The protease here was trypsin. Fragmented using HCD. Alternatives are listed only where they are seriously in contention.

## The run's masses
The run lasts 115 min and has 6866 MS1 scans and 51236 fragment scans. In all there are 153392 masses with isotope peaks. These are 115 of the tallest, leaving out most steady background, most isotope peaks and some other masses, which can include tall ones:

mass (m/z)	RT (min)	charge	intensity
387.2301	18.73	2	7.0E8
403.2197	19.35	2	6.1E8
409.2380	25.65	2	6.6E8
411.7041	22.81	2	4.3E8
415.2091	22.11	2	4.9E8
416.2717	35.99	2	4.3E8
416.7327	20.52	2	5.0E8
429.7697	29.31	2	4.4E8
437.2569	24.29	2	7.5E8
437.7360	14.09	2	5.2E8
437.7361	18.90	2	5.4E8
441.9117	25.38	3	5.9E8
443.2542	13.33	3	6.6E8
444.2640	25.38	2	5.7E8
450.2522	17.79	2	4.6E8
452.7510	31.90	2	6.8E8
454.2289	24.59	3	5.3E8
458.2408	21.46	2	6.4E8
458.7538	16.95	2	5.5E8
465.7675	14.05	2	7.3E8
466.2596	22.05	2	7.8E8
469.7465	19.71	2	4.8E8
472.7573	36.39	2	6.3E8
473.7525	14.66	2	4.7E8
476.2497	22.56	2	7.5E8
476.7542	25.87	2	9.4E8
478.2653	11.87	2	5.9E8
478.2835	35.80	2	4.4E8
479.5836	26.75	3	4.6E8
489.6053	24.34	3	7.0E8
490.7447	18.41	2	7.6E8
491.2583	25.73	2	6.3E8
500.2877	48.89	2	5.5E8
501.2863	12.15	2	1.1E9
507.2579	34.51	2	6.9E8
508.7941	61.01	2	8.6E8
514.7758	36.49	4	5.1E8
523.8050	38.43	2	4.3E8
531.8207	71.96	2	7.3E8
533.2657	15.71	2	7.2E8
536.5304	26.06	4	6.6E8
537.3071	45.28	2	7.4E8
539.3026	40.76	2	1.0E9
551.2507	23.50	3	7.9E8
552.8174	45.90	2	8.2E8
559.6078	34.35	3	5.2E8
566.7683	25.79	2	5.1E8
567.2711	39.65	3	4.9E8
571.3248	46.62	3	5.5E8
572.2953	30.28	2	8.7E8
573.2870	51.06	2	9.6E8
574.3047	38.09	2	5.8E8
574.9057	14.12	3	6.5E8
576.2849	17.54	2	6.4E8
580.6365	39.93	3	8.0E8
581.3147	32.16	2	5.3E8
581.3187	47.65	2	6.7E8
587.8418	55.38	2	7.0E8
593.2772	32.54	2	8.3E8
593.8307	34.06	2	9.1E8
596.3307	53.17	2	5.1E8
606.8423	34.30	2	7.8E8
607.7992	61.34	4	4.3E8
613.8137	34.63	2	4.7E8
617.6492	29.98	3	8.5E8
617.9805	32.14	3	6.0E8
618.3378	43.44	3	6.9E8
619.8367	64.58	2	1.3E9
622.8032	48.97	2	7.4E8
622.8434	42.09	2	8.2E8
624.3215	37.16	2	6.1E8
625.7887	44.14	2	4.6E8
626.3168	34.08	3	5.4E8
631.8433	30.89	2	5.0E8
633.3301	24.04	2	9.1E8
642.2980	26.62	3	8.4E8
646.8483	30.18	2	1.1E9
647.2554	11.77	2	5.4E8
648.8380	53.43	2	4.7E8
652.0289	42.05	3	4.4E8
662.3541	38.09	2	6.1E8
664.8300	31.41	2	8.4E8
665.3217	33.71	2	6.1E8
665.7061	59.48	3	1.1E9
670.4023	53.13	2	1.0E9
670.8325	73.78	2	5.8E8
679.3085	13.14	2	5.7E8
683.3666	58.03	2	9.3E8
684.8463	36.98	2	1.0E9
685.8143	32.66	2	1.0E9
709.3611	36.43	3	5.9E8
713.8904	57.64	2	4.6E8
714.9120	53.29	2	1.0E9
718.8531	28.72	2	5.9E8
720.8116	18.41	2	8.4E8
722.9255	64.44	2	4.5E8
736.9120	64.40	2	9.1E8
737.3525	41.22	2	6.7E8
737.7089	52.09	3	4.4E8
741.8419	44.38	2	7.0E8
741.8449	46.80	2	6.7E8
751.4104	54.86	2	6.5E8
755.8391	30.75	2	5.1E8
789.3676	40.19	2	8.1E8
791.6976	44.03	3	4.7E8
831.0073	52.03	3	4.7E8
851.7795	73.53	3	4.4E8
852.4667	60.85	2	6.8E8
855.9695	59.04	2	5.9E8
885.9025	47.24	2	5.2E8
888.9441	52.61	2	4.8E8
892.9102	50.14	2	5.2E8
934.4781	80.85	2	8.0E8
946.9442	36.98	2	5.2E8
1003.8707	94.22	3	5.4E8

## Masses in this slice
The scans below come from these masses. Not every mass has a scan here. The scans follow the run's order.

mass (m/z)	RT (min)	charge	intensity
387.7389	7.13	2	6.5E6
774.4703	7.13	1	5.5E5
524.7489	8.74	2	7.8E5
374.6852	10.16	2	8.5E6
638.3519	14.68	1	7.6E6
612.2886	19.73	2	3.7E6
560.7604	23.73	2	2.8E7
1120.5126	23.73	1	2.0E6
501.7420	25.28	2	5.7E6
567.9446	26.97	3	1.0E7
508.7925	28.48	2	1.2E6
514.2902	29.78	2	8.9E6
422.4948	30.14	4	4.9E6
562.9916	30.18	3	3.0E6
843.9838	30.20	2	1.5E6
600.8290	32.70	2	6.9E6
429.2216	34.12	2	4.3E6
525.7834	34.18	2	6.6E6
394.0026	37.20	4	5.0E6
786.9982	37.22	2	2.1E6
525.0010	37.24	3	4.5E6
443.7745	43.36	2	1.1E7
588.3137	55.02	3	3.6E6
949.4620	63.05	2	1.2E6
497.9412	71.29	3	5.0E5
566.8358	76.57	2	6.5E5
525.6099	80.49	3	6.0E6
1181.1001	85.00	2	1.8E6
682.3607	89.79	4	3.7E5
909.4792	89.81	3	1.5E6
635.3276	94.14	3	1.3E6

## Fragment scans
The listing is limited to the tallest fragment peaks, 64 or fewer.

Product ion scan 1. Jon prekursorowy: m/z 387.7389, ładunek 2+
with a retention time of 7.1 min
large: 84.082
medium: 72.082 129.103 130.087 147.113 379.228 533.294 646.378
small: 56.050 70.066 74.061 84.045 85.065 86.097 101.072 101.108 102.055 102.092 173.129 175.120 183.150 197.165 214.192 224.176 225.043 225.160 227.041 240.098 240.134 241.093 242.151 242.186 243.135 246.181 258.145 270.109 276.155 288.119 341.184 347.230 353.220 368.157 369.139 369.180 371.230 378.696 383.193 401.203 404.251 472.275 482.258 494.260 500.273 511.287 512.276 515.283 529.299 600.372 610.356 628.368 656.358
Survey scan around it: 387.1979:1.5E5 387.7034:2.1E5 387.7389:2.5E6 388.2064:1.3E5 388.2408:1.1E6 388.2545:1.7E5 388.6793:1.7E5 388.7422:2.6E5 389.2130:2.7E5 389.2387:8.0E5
Ions assigned: y1 147.113, y2 246.181, y3 347.230, y4 404.251, y5 533.294, y6 646.378, b2 242.186, b3 371.230, b5 529.299, b6 628.368, y1-H2O 129.103, y1-NH3 130.087, y5-H2O 515.283, y5-H2O 2+ 258.145, b2-H2O 224.176, b2-NH3 225.160, b3-H2O 353.220, b5-H2O 511.287, b5-NH3 512.276, b6-H2O 610.356, a1 101.108, a2 214.192, a6 600.372, precursor-NH3 2+ 379.228, int(EGT-H2O) 270.109, int(EGT) 288.119, int(LEGT) 401.203, imm V 72.082, imm T 74.061, imm E-H2O 84.045, imm K-NH3 84.082, imm L/I 86.097, imm E 102.055
Ranking: {"KLEGTVK": "99%"}

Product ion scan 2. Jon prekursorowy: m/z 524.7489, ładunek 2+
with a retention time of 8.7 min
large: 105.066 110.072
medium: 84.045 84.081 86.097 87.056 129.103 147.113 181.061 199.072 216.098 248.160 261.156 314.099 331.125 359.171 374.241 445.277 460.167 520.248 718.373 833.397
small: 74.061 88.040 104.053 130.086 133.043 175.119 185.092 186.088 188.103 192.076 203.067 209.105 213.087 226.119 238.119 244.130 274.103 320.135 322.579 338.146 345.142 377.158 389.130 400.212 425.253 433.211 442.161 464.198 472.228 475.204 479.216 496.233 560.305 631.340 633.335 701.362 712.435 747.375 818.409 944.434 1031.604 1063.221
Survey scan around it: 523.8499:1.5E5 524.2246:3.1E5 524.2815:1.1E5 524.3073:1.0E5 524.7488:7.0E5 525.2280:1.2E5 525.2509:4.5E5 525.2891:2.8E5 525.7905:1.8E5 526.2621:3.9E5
Ions assigned: y1 147.113, y2 261.156, y3 374.241, y4 445.277, y5 560.305, y6 631.340, y7 718.373, y8 833.397, b2 216.098, b3 331.125, y1-H2O 129.103, y1-NH3 130.086, y2-NH3 244.130, y9-NH3 944.434, y9-H2O 2+ 472.228, b2-NH3 199.072, b3-NH3 314.099, a2 188.103, int(DSA) 274.103, int(SADA) 345.142, int(DSAD) 389.130, imm Q-NH3 84.045, imm K-NH3 84.081, imm L/I 86.097, imm N 87.056, imm D 88.040
Ranking: {"SQDSADAINK": "99%"}

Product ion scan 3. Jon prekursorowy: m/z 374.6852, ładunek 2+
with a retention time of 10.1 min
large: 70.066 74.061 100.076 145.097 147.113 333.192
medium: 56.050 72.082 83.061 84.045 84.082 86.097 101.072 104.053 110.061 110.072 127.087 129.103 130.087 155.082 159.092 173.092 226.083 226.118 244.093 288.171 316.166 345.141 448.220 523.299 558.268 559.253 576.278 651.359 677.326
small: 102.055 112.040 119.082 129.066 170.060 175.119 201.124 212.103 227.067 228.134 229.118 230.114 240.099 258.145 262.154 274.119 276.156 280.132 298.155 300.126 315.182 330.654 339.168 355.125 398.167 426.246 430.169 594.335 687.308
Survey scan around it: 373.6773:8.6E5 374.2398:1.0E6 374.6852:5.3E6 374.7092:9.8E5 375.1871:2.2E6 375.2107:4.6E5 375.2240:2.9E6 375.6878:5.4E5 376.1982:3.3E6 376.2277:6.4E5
Ions assigned: y1 147.113, y2 333.192, y5 576.278, y6 677.326, y6 2+ 339.168, b2 173.092, b3 230.114, b4 345.141, y1-H2O 129.103, y1-NH3 130.087, y2-H2O 315.182, y2-NH3 316.166, y5-H2O 558.268, y5-NH3 559.253, y5-NH3 2+ 280.132, y6-NH3 2+ 330.654, b2-H2O 155.082, b3-H2O 212.103, b5-H2O 398.167, a2 145.097, int(GDA) 244.093, imm T 74.061, imm K-NH3 84.082, imm W 159.092
Ranking: {"ATGDAWK": "45%", "ATGDWAK": "30%"}
Two adjacent residues could be the other way round.

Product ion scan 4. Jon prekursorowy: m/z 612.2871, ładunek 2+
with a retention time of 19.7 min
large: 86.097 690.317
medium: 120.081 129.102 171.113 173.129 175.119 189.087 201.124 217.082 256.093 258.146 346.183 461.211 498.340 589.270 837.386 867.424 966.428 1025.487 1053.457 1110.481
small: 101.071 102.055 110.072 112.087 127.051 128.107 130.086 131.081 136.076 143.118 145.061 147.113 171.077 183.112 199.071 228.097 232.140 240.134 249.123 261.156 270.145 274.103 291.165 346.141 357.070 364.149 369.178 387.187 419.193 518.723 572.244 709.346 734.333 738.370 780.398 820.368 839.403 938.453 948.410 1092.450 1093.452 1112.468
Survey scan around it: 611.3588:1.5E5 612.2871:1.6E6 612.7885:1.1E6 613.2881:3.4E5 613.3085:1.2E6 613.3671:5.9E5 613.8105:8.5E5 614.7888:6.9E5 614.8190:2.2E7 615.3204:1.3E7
Ions assigned: y1 175.119, y2 232.140, y3 346.183, y4 461.211, y5 589.270, y6 690.317, y7 837.386, y7 2+ 419.193, y8 966.428, y9 1053.457, y10 1110.481, b2 171.113, b3 258.146, b4 387.187, y5-NH3 572.244, y8-H2O 948.410, y9-NH3 2+ 518.723, y10-NH3 1093.452, b3-H2O 240.134, b4-H2O 369.178, a2 143.118, int(GS-H2O) 127.051, int(GS) 145.061, int(SE-CO) 189.087, int(SE-H2O) 199.071, int(SE) 217.082, int(FT) 249.123, int(GSE-H2O) 256.093, int(GSE) 274.103, int(SEF-H2O) 346.141, int(SEF) 364.149, imm L/I 86.097, imm Q 101.071, imm E 102.055, imm R-NH3 112.087, imm F 120.081
Ranking: {"IGSEFTQDNGR": "99%"}

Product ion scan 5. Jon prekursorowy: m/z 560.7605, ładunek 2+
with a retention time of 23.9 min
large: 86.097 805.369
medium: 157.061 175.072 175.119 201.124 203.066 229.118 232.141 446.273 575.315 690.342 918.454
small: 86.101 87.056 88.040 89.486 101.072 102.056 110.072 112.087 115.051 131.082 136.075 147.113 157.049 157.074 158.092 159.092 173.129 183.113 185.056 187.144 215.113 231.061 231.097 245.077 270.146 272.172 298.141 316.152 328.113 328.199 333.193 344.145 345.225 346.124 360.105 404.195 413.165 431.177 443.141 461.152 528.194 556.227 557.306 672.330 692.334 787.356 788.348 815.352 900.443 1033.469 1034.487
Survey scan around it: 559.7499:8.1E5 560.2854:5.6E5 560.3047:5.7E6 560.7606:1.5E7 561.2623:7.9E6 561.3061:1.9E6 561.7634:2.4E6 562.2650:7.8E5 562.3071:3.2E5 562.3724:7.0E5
Ions assigned: y1 175.119, y2 232.141, y3 345.225, y4 446.273, y5 575.315, y6 690.342, y7 805.369, y8 918.454, b2 203.066, b3 316.152, b4 431.177, y1-NH3 158.092, y2-NH3 215.113, y3-NH3 328.199, y5-H2O 557.306, y6-H2O 672.330, y7-H2O 787.356, y7-NH3 788.348, y8-H2O 900.443, b2-H2O 185.056, b3-H2O 298.141, b4-H2O 413.165, b5-H2O 528.194, a2 175.072, int(DL-CO) 201.124, int(DL) 229.118, int(DD) 231.061, int(ET) 231.097, int(DE) 245.077, int(DET-H2O) 328.113, int(DLD) 344.145, int(DET) 346.124, int(DDE) 360.105, int(DDET) 461.152, imm L/I 86.097, imm D 88.040, imm E 102.056, imm R-NH3 112.087
Ranking: {"SDLDDETIGR": "99%"}

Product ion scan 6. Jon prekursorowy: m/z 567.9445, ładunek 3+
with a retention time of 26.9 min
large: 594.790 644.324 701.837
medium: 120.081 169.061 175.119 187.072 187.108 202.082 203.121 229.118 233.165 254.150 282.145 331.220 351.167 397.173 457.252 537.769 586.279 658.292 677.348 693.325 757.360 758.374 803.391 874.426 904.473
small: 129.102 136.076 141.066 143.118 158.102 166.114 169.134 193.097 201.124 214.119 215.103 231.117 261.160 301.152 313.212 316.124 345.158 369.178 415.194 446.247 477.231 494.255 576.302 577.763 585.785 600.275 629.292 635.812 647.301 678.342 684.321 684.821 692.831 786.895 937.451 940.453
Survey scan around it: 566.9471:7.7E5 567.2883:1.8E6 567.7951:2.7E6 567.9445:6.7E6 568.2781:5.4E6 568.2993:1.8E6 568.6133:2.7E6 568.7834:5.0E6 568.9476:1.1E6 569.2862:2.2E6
Ions assigned: y1 175.119, y2 331.220, y2 2+ 166.114, y3 446.247, y8 2+ 494.255, y9 2+ 537.769, y10 2+ 594.790, y11 2+ 644.324, y12 2+ 701.837, y13 2+ 758.374, y14 2+ 786.895, b2 187.072, y2-H2O 313.212, y5-NH3 658.292, y6-NH3 757.360, y10-H2O 2+ 585.785, y10-NH3 2+ 586.279, y11-NH3 2+ 635.812, y12-H2O 2+ 692.831, y12-NH3 2+ 693.325, b2-H2O 169.061, b3-H2O 282.145, b4-H2O 397.173, int(DV-CO) 187.108, int(ID-CO) 201.124, int(NS) 202.082, int(VN) 214.119, int(DV) 215.103, int(ID) 229.118, int(VNS) 301.152, int(NSN) 316.124, int(VNSN) 415.194
Ranking: {"EGIDVNSNVVNDDRR": "99%"}

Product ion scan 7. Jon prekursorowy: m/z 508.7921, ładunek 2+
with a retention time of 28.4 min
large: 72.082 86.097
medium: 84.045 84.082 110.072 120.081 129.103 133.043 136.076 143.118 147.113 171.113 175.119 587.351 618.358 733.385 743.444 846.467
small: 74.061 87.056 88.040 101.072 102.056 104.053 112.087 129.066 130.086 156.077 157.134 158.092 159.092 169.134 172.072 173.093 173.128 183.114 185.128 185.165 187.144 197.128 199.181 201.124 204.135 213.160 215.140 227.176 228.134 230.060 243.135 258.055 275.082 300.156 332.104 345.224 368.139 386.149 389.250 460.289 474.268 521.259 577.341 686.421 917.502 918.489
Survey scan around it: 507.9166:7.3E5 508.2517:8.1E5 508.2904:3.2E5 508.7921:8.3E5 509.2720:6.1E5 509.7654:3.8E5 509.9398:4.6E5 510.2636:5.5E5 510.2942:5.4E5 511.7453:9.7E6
Ions assigned: y1 175.119, y3 389.250, y4 460.289, y6 618.358, y7 733.385, y8 846.467, y9 917.502, b2 171.113, y1-NH3 158.092, a2 143.118, int(AL-CO) 157.134, int(TA) 173.093, int(AL) 185.128, int(TL-CO) 187.144, int(TL-H2O) 197.128, int(TL) 215.140, int(ALD) 300.156, imm V 72.082, imm T 74.061, imm L/I 86.097, imm D 88.040, imm R-NH3 112.087
Ranking: {"VALDGTATLR": "99%"}

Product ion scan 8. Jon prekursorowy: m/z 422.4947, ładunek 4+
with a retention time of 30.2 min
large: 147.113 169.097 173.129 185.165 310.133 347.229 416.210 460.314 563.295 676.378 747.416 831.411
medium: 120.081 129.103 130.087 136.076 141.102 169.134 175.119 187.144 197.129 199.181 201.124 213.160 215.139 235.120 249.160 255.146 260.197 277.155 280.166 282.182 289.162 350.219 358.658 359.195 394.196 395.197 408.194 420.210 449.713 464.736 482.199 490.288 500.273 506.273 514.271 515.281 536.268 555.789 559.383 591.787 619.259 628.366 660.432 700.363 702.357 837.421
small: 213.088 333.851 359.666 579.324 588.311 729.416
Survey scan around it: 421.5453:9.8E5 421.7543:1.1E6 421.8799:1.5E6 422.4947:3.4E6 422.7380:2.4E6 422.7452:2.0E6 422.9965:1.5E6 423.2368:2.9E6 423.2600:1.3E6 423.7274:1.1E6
Ions assigned: y1 147.113, y2 260.197, y3 347.229, y4 460.314, y5 559.383, y6 660.432, b2 213.160, b3 350.219, b6 579.324, b8 831.411, b8 2+ 416.210, b9 2+ 464.736, b10 2+ 514.271, y1-H2O 129.103, y1-NH3 130.087, b11-H2O 2+ 555.789, a2 185.165
Ranking: {"LVHGATHDPVTVISIK": "99%"}

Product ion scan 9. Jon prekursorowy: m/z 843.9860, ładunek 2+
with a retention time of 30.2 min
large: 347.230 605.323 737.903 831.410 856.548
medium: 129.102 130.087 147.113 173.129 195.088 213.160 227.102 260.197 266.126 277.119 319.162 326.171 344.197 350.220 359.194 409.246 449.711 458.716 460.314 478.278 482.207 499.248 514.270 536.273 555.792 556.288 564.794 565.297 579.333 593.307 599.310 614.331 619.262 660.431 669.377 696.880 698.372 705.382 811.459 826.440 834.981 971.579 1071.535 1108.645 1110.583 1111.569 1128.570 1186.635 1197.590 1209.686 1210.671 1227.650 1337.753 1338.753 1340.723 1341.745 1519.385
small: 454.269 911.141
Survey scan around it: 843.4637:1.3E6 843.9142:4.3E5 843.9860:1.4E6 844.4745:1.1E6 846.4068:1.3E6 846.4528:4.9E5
The same neutral mass as scan 8, in a different charge state and at about the same time. Recurring here: scan 8's b3, b8, b10 2+, y1, y2, y3, y4 and y6.
Ions assigned: y1 147.113, y2 260.197, y3 347.230, y4 460.314, y6 660.431, y8 856.548, y9 971.579, y10 1108.645, y11 1209.686, y13 1337.753, y13 2+ 669.377, y14 2+ 737.903, b2 213.160, b3 350.220, b5 478.278, b8 831.410, b10 2+ 514.270, b11 2+ 564.794, b12 1227.650, b12 2+ 614.331, b13 1340.723, y1-H2O 129.102, y1-NH3 130.087, b7-H2O 698.372, b11-H2O 2+ 555.792, b12-H2O 2+ 605.323, b14-H2O 2+ 705.382, precursor-H2O 2+ 834.981, int(HG) 195.088, int(HGA) 266.126, b11 2+ 13C 565.297, y13 13C 1338.753
Ranking: {"LVHGATHDPVTVISIK": "99%"}

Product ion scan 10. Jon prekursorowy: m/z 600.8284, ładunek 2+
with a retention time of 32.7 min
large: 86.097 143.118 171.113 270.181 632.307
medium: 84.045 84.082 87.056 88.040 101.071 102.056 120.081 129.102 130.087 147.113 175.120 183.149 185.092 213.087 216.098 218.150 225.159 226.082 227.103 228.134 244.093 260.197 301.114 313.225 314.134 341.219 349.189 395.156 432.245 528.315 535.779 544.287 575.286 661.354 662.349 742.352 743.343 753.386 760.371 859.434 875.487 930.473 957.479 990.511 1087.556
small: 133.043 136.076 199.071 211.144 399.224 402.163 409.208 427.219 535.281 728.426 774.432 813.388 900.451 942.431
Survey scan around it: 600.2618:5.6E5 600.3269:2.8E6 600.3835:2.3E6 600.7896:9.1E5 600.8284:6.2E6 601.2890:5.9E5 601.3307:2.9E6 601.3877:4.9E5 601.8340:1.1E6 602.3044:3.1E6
Ions assigned: y1 147.113, y2 260.197, y4 432.245, y6 661.354, y7 774.432, y8 875.487, y9 990.511, y10 1087.556, y10 2+ 544.287, b2 211.144, b4 427.219, y1-H2O 129.102, y1-NH3 130.087, y10-H2O 2+ 535.281, y10-NH3 2+ 535.779, b4-H2O 409.208, a2 183.149, a4 399.224, int(QGD) 301.114, int(PDT) 314.134, int(TQGD) 402.163, imm Q-NH3 84.045, imm K-NH3 84.082, imm L/I 86.097, imm D 88.040, imm Q 101.071
Ranking: {"LPDTITQGDLK": "99%"}

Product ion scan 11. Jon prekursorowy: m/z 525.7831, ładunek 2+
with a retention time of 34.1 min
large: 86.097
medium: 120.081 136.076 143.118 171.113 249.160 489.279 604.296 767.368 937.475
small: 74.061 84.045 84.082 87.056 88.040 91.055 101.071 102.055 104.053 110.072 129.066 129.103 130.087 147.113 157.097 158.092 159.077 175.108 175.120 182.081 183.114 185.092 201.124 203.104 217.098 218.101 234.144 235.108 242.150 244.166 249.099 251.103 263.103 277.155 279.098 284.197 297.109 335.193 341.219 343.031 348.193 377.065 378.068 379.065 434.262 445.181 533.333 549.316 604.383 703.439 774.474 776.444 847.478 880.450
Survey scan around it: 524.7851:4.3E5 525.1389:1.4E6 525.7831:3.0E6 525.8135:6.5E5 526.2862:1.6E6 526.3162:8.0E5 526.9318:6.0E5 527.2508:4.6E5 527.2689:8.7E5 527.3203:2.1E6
Ions assigned: y1 175.120, y4 489.279, y6 767.368, y7 880.450, y8 937.475, b2 171.113, b3 284.197, y1-NH3 158.092, a2 143.118, int(YD-CO) 251.103, int(YD) 279.098, imm L/I 86.097, imm N 87.056, imm D 88.040, imm Y 136.076
Ranking: {"IGLYDSNIR": "99%"}
Likely co-fragmented peptide: YLAVAVVTSK/2 at m/z 525.81, with y1 147.113, y2 234.144, b2 277.155, y3 335.193, b3 348.193, y4 434.262, y5 533.333, y7 703.439, y8 774.474

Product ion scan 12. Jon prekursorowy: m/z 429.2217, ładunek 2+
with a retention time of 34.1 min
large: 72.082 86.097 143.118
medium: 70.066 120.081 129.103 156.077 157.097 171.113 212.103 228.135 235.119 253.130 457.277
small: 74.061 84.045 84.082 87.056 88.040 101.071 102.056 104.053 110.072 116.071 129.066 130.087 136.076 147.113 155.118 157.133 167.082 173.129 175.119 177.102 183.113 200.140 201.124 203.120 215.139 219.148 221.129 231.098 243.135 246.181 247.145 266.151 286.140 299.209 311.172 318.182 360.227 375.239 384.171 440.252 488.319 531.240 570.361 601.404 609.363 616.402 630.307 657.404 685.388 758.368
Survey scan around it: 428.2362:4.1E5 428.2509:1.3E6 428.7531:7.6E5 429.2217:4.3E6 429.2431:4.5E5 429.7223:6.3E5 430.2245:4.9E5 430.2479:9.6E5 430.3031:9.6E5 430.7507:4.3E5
Ions assigned: -
Ranking: not identified

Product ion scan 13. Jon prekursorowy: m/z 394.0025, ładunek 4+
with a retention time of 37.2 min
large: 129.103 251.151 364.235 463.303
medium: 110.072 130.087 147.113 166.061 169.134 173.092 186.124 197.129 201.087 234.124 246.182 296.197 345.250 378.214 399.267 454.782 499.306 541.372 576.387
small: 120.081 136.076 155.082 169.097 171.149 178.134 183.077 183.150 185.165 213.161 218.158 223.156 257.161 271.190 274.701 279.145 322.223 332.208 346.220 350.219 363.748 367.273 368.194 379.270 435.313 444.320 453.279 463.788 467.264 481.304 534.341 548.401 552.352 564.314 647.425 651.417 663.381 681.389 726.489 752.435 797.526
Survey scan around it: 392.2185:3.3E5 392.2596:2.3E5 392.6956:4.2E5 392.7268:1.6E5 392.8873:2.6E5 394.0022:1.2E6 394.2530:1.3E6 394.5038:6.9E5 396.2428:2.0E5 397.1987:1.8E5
Ions assigned: y1 147.113, y2 246.182, y3 345.250, y4 444.320, y5 541.372, y5 2+ 271.190, y7 726.489, y7 2+ 363.748, y8 797.526, y8 2+ 399.267, y9 2+ 463.788, y10 2+ 499.306, b2 251.151, b3 364.235, b4 463.303, b5 576.387, b6 647.425, y1-H2O 129.103, y1-NH3 130.087, y9-H2O 2+ 454.782, a2 223.156, int(PV-CO) 169.134, int(AE-CO) 173.092, int(AE-H2O) 183.077, int(LV-CO) 185.165, int(GK) 186.124, int(PV) 197.129, int(AE) 201.087, int(LV) 213.161, int(AGK) 257.161, int(PVV) 296.197, int(HLV) 350.219, imm H 110.072
Ranking: {"IHLVIAEAGKPVVVK": "99%"}

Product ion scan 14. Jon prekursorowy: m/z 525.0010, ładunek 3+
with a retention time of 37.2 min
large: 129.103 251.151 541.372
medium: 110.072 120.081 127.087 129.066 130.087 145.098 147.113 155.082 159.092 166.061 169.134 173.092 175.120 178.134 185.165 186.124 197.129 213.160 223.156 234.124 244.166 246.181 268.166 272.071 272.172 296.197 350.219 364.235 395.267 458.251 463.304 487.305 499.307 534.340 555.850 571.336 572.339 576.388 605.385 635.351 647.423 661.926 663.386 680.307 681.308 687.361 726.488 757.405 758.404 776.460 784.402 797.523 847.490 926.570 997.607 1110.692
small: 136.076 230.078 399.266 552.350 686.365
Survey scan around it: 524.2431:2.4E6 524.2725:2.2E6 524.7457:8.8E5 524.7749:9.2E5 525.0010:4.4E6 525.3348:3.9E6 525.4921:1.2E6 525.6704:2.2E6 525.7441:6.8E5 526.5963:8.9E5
Same neutral mass as scan 13, at another charge and at about the same time. Shared peaks include scan 13's b6, y1, y2, y5, y7, y8, y8 2+ and y10 2+.
Ions assigned: y1 147.113, y2 246.181, y5 541.372, y7 726.488, y8 797.523, y8 2+ 399.266, y9 926.570, y10 997.607, y10 2+ 499.307, y11 1110.692, y11 2+ 555.850, y12 2+ 605.385, y13 2+ 661.926, y14 3+ 487.305, b2 251.151, b3 364.235, b4 463.304, b5 576.388, b6 647.423, y1-H2O 129.103, y1-NH3 130.087, a2 223.156, int(AG) 129.066, int(PV-CO) 169.134, int(LV-CO) 185.165, int(GK) 186.124, int(PV) 197.129, int(LV) 213.160, int(PVV) 296.197, int(HLV) 350.219, int(PVVV) 395.267, imm H 110.072
Ranking: {"IHLVIAEAGKPVVVK": "99%"}

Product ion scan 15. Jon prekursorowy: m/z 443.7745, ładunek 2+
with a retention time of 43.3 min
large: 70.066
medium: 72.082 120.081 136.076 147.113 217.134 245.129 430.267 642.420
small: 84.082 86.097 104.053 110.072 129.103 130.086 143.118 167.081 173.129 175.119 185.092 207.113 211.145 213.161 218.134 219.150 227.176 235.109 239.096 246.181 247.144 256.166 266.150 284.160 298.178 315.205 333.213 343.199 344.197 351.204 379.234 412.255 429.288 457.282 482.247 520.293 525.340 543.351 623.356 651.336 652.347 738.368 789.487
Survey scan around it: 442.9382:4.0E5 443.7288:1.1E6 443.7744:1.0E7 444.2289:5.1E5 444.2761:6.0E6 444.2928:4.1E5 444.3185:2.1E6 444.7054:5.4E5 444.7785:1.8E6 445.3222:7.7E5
Ions assigned: y1 147.113, y2 246.181, y3 333.213, y4 430.267, y5 543.351, y6 642.420, y7 789.487, b2 245.129, b3 344.197, b4 457.282, y1-H2O 129.103, y1-NH3 130.086, y3-H2O 315.205, y4-H2O 412.255, y5-H2O 525.340, b6-H2O 623.356, a2 217.134, a4 429.288, int(PS-H2O) 167.081, int(PS) 185.092, int(LP) 211.145, int(VL) 213.161, int(FV-CO) 219.150, int(FV) 247.144, int(PSV-H2O) 266.150, int(PSV) 284.160, int(LPS) 298.178, imm P 70.066, imm V 72.082, imm K-NH3 84.082, imm L/I 86.097, imm F 120.081
Ranking: {"PFVLPSVK": "99%"}

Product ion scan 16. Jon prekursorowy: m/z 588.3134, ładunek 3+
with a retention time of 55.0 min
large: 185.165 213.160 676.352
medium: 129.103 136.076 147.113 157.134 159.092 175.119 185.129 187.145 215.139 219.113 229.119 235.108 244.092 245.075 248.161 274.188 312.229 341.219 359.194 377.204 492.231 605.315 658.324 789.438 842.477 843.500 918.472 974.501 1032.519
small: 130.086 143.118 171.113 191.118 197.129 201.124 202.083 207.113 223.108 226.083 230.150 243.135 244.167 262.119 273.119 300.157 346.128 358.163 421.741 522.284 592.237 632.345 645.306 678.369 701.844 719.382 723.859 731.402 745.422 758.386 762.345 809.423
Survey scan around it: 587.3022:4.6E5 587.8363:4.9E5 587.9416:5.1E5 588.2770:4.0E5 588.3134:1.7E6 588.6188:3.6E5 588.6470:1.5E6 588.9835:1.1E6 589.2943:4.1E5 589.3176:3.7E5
Ions assigned: y1 147.113, y2 248.161, y3 377.204, y4 492.231, y5 605.315, y6 676.352, y7 789.438, y8 918.472, y9 1032.519, b2 213.160, b3 312.229, b7 731.402, b9 974.501, y1-H2O 129.103, y1-NH3 130.086, y2-H2O 230.150, y3-H2O 359.194, a2 185.165, int(VA-CO) 143.118, int(IA-CO) 157.134, int(VA) 171.113, int(IA) 185.129, int(LD-CO) 201.124, int(SN) 202.083, int(EI-CO) 215.139, int(NE-H2O) 226.083, int(LD) 229.119, int(EI) 243.135, int(NE) 244.092, int(DE) 245.075, int(NF) 262.119, int(ASN) 273.119, int(ALD) 300.157, int(DET) 346.128, int(LDE) 358.163
Ranking: {"VLVASNFNEIALDETK": "99%"}

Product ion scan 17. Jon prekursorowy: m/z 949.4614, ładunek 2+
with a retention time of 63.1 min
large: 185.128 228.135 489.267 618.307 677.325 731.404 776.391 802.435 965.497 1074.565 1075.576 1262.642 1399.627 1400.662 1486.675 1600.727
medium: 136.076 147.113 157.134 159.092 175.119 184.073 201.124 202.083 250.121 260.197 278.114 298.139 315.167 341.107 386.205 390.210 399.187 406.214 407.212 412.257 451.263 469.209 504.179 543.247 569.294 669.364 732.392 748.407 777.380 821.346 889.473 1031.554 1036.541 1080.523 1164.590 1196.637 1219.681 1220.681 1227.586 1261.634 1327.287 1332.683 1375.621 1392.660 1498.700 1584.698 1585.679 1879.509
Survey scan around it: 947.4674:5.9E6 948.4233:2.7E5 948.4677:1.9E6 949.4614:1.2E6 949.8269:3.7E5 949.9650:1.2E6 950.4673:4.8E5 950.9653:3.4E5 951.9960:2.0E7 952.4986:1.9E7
Ions assigned: y1 147.113, y2 260.197, y4 489.267, y5 618.307, y6 731.404, y7 802.435, y8 965.497, y9 1080.523, y10 1227.586, y12 1399.627, y13 1486.675, y14 1600.727, b2 185.128, b4 412.257, a2 157.134, int(INS) 315.167, int(AINS) 386.205, imm Y 136.076
Ranking: {"LAINSGDFDYALENDIK": "99%"}

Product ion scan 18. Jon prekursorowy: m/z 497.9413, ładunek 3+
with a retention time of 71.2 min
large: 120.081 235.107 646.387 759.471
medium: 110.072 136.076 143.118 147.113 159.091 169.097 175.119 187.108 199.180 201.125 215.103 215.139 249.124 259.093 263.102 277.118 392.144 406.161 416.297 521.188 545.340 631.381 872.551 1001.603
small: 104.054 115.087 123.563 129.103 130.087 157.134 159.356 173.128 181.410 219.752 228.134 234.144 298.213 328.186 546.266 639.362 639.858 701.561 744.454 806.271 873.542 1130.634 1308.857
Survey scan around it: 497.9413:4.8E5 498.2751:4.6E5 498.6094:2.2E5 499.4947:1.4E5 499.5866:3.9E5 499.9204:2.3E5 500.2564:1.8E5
Ions assigned: y1 147.113, y3 416.297, y4 545.340, y5 646.387, y6 759.471, y7 872.551, y8 1001.603, y9 1130.634, y10 2+ 639.362, b2 215.103, y1-H2O 129.103, y1-NH3 130.087, a2 187.108, int(IT) 215.139, int(DF-CO) 235.107, int(FE-CO) 249.124, int(EE) 259.093, int(DF) 263.102, int(FE) 277.118, int(DFE) 392.144, int(FEE) 406.161, int(DFEE) 521.188, imm F 120.081, y10 2+ 13C 639.858
Ranking: {"VDFEEIITELRK": "99%"}

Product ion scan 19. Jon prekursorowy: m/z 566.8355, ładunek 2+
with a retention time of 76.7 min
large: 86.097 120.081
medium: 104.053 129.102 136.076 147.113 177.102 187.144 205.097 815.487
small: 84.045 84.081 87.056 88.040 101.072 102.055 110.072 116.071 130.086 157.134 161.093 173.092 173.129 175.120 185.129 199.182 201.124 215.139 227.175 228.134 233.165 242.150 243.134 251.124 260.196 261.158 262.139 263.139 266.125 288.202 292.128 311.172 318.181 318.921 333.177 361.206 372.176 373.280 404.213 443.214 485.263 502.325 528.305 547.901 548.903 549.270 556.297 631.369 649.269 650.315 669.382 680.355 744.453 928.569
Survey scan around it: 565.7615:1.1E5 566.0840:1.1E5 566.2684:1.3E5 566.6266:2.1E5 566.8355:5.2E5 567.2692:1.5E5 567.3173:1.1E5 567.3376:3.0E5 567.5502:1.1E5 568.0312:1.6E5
Ions assigned: y1 147.113, y2 260.196, y3 373.280, y4 502.325, y5 631.369, y6 744.453, y7 815.487, y8 928.569, b2 205.097, b3 318.181, y1-H2O 129.102, y1-NH3 130.086, a2 177.102, int(LA-CO) 157.134, int(LA) 185.129, int(LL-CO) 199.182, int(LE-CO) 215.139, int(LL) 227.175, int(FL-CO) 233.165, int(LE) 243.134, int(FL) 261.158, int(LEE) 372.176, int(ALEE) 443.214, int(LEEL) 485.263, imm E-H2O 84.045, imm K-NH3 84.081, imm L/I 86.097, imm E 102.055, imm F 120.081
Ranking: {"GFLALEELLK": "99%"}

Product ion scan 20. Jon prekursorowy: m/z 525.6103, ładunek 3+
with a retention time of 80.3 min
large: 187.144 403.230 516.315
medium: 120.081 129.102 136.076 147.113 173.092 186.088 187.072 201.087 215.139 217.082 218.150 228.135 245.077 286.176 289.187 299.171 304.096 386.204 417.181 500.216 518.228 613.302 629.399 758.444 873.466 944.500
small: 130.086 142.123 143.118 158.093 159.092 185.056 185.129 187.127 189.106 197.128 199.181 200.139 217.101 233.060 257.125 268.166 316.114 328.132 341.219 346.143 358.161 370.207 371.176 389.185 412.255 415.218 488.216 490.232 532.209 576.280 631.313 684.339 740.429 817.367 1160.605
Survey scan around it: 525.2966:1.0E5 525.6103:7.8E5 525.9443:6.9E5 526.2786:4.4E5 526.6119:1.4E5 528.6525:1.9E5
Ions assigned: y4 516.315, y5 629.399, y6 758.444, y7 873.466, b2 304.096, b3 417.181, b4 518.228, y1-NH3 158.093, y6-H2O 740.429, b4-H2O 500.216, b6-H2O 684.339, a3 389.185, a4 490.232, int(LTA-H2O) 268.166, int(LTA) 286.176, int(LDE) 358.161
Ranking: {"[+42.0106]-M[+15.9949]NLTALDELVELR": "85%", "[+42.0106]-M[+15.9949]NLTLADELVELR": "15%"}
Two adjacent residues could be the other way round.

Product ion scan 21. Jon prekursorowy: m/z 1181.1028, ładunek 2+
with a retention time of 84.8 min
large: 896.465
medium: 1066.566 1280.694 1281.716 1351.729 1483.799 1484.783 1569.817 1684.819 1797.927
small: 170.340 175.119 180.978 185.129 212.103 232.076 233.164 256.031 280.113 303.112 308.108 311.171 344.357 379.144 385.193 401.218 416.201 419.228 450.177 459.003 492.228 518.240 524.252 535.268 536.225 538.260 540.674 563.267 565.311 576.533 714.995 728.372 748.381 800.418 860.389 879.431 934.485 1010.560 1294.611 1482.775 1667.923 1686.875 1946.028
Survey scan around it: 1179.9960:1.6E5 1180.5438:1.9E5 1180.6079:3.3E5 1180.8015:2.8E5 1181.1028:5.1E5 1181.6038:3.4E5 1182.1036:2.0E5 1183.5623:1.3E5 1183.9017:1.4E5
Ions assigned: y1 175.119, y5 565.311, y6 728.372, y8 896.465, y10 1066.566, y12 1280.694, y13 1351.729, y14 1482.775, y15 1569.817, y16 1684.819, y17 1797.927, b2 185.129, b4 416.201, b5 563.267, b12 1294.611, y8-NH3 879.431, b8-H2O 860.389, a5 535.268, int(AC[+57.0215]) 232.076, int(C[+57.0215]F-CO) 280.113, int(AAC[+57.0215]) 303.112, int(C[+57.0215]F) 308.108, int(AC[+57.0215]F) 379.144, int(AAC[+57.0215]F) 450.177, int(AC[+57.0215]FL) 492.228
Ranking: {"LAAC[+57.0215]FLDSMATLGIPAYGYGLR isolated at M+1": "99%"}

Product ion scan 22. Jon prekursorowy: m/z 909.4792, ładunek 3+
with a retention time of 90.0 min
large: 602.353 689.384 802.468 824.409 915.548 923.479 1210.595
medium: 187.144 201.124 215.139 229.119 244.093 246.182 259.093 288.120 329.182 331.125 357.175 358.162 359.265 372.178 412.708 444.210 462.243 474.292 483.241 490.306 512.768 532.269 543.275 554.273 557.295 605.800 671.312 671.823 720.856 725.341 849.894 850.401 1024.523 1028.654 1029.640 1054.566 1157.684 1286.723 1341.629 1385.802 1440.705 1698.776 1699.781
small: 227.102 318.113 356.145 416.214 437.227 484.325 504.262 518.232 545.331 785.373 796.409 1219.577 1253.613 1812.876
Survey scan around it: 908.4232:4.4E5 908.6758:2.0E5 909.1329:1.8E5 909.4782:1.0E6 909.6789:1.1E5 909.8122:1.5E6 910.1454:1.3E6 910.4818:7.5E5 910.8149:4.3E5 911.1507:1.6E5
Ions assigned: y2 246.182, y3 359.265, y4 474.292, y5 545.331, y6 602.353, y7 689.384, y8 802.468, y9 915.548, y11 1157.684, y12 1286.723, y13 1385.802, b4 483.241, b5 554.273, b7 725.341, b8 824.409, b8 2+ 412.708, b9 923.479, b9 2+ 462.243, b10 1024.523, b10 2+ 512.768, b12 1210.595, b12 2+ 605.800, b13 1341.629, b13 2+ 671.312, b14 1440.705, b14 2+ 720.856, b15 2+ 785.373, b16 1698.776, b16 2+ 849.894, b11-H2O 2+ 532.269, a8 796.409, int(TI-CO) 187.144, int(VT) 201.124, int(TI) 215.139, int(VE) 229.119, int(GAD) 244.093, int(EE) 259.093, int(TGE) 288.120, int(GEM) 318.113, int(LSGA) 329.182, int(SGAD) 331.125, int(GADI) 357.175, int(VEE) 358.162, int(EEL) 372.178, b16 2+ 13C 850.401, b16 13C 1699.781
Ranking: {"HTIMAGNVVTGEMVEELILSGADIVK": "99%"}

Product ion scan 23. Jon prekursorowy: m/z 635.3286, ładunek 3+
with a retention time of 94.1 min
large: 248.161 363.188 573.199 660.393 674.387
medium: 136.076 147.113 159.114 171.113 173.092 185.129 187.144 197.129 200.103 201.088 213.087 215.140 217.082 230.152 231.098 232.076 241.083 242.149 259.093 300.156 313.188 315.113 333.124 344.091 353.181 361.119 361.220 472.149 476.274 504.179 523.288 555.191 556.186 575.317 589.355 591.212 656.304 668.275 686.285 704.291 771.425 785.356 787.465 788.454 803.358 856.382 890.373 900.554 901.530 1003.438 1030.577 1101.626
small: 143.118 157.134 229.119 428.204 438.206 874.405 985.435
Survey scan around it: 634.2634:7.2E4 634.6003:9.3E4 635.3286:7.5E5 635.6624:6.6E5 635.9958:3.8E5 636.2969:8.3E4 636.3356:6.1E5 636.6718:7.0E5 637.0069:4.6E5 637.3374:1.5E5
Ions assigned: y1 147.113, y2 248.161, y3 363.188, y4 476.274, y5 589.355, y6 660.393, y7 788.454, y8 901.530, y9 1030.577, y10 1101.626, b2 259.093, b5 591.212, b6 704.291, b7 803.358, b8 874.405, b9 1003.438, y2-H2O 230.152, y3-H2O 2+ 173.092, y7-NH3 771.425, b2-H2O 241.083, b3-H2O 344.091, b4-H2O 472.149, b5-H2O 573.199, b6-H2O 686.285, b7-H2O 785.356, b8-H2O 856.382, b9-H2O 985.435, a2 231.098, int(VA-CO) 143.118, int(AL-CO) 157.134, int(VA) 171.113, int(AL) 185.129, int(TL-CO) 187.144, int(TL-H2O) 197.129, int(QA) 200.103, int(AE) 201.088, int(TL) 215.140, int(DT) 217.082, int(LD) 229.119, int(CQ) 232.076, int(LQ) 242.149, int(VAE) 300.156, int(LQA) 313.188, int(CQT-H2O) 315.113, int(CQT) 333.124, int(ECQ) 361.119
Ranking: {"EECQTLVAELQALLDTK": "99%"}

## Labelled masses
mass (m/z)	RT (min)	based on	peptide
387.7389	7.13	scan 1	KLEGTVK
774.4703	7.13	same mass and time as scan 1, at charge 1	KLEGTVK
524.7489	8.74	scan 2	SQDSADAINK
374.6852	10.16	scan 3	ATGDAWK (only a guess)
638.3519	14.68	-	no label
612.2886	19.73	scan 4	IGSEFTQDNGR
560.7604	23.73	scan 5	SDLDDETIGR
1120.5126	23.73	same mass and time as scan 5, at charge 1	SDLDDETIGR
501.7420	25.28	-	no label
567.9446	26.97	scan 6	EGIDVNSNVVNDDRR
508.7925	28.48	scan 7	VALDGTATLR
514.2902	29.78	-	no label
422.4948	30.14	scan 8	LVHGATHDPVTVISIK
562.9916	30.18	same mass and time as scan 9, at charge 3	LVHGATHDPVTVISIK
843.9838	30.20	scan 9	LVHGATHDPVTVISIK
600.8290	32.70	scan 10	LPDTITQGDLK
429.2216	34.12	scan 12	no label
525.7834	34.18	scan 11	IGLYDSNIR
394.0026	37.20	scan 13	IHLVIAEAGKPVVVK
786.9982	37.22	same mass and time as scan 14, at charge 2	IHLVIAEAGKPVVVK
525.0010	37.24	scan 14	IHLVIAEAGKPVVVK
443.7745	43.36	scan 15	PFVLPSVK
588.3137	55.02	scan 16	VLVASNFNEIALDETK
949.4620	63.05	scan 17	LAINSGDFDYALENDIK
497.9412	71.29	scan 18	VDFEEIITELRK
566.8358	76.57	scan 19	GFLALEELLK
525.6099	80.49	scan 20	[+42.0106]-M[+15.9949]NLTALDELVELR
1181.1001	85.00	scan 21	LAAC[+57.0215]FLDSMATLGIPAYGYGLR isolated at M+1
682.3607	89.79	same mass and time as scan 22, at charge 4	HTIMAGNVVTGEMVEELILSGADIVK
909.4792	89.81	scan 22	HTIMAGNVVTGEMVEELILSGADIVK
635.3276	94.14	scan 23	EECQTLVAELQALLDTK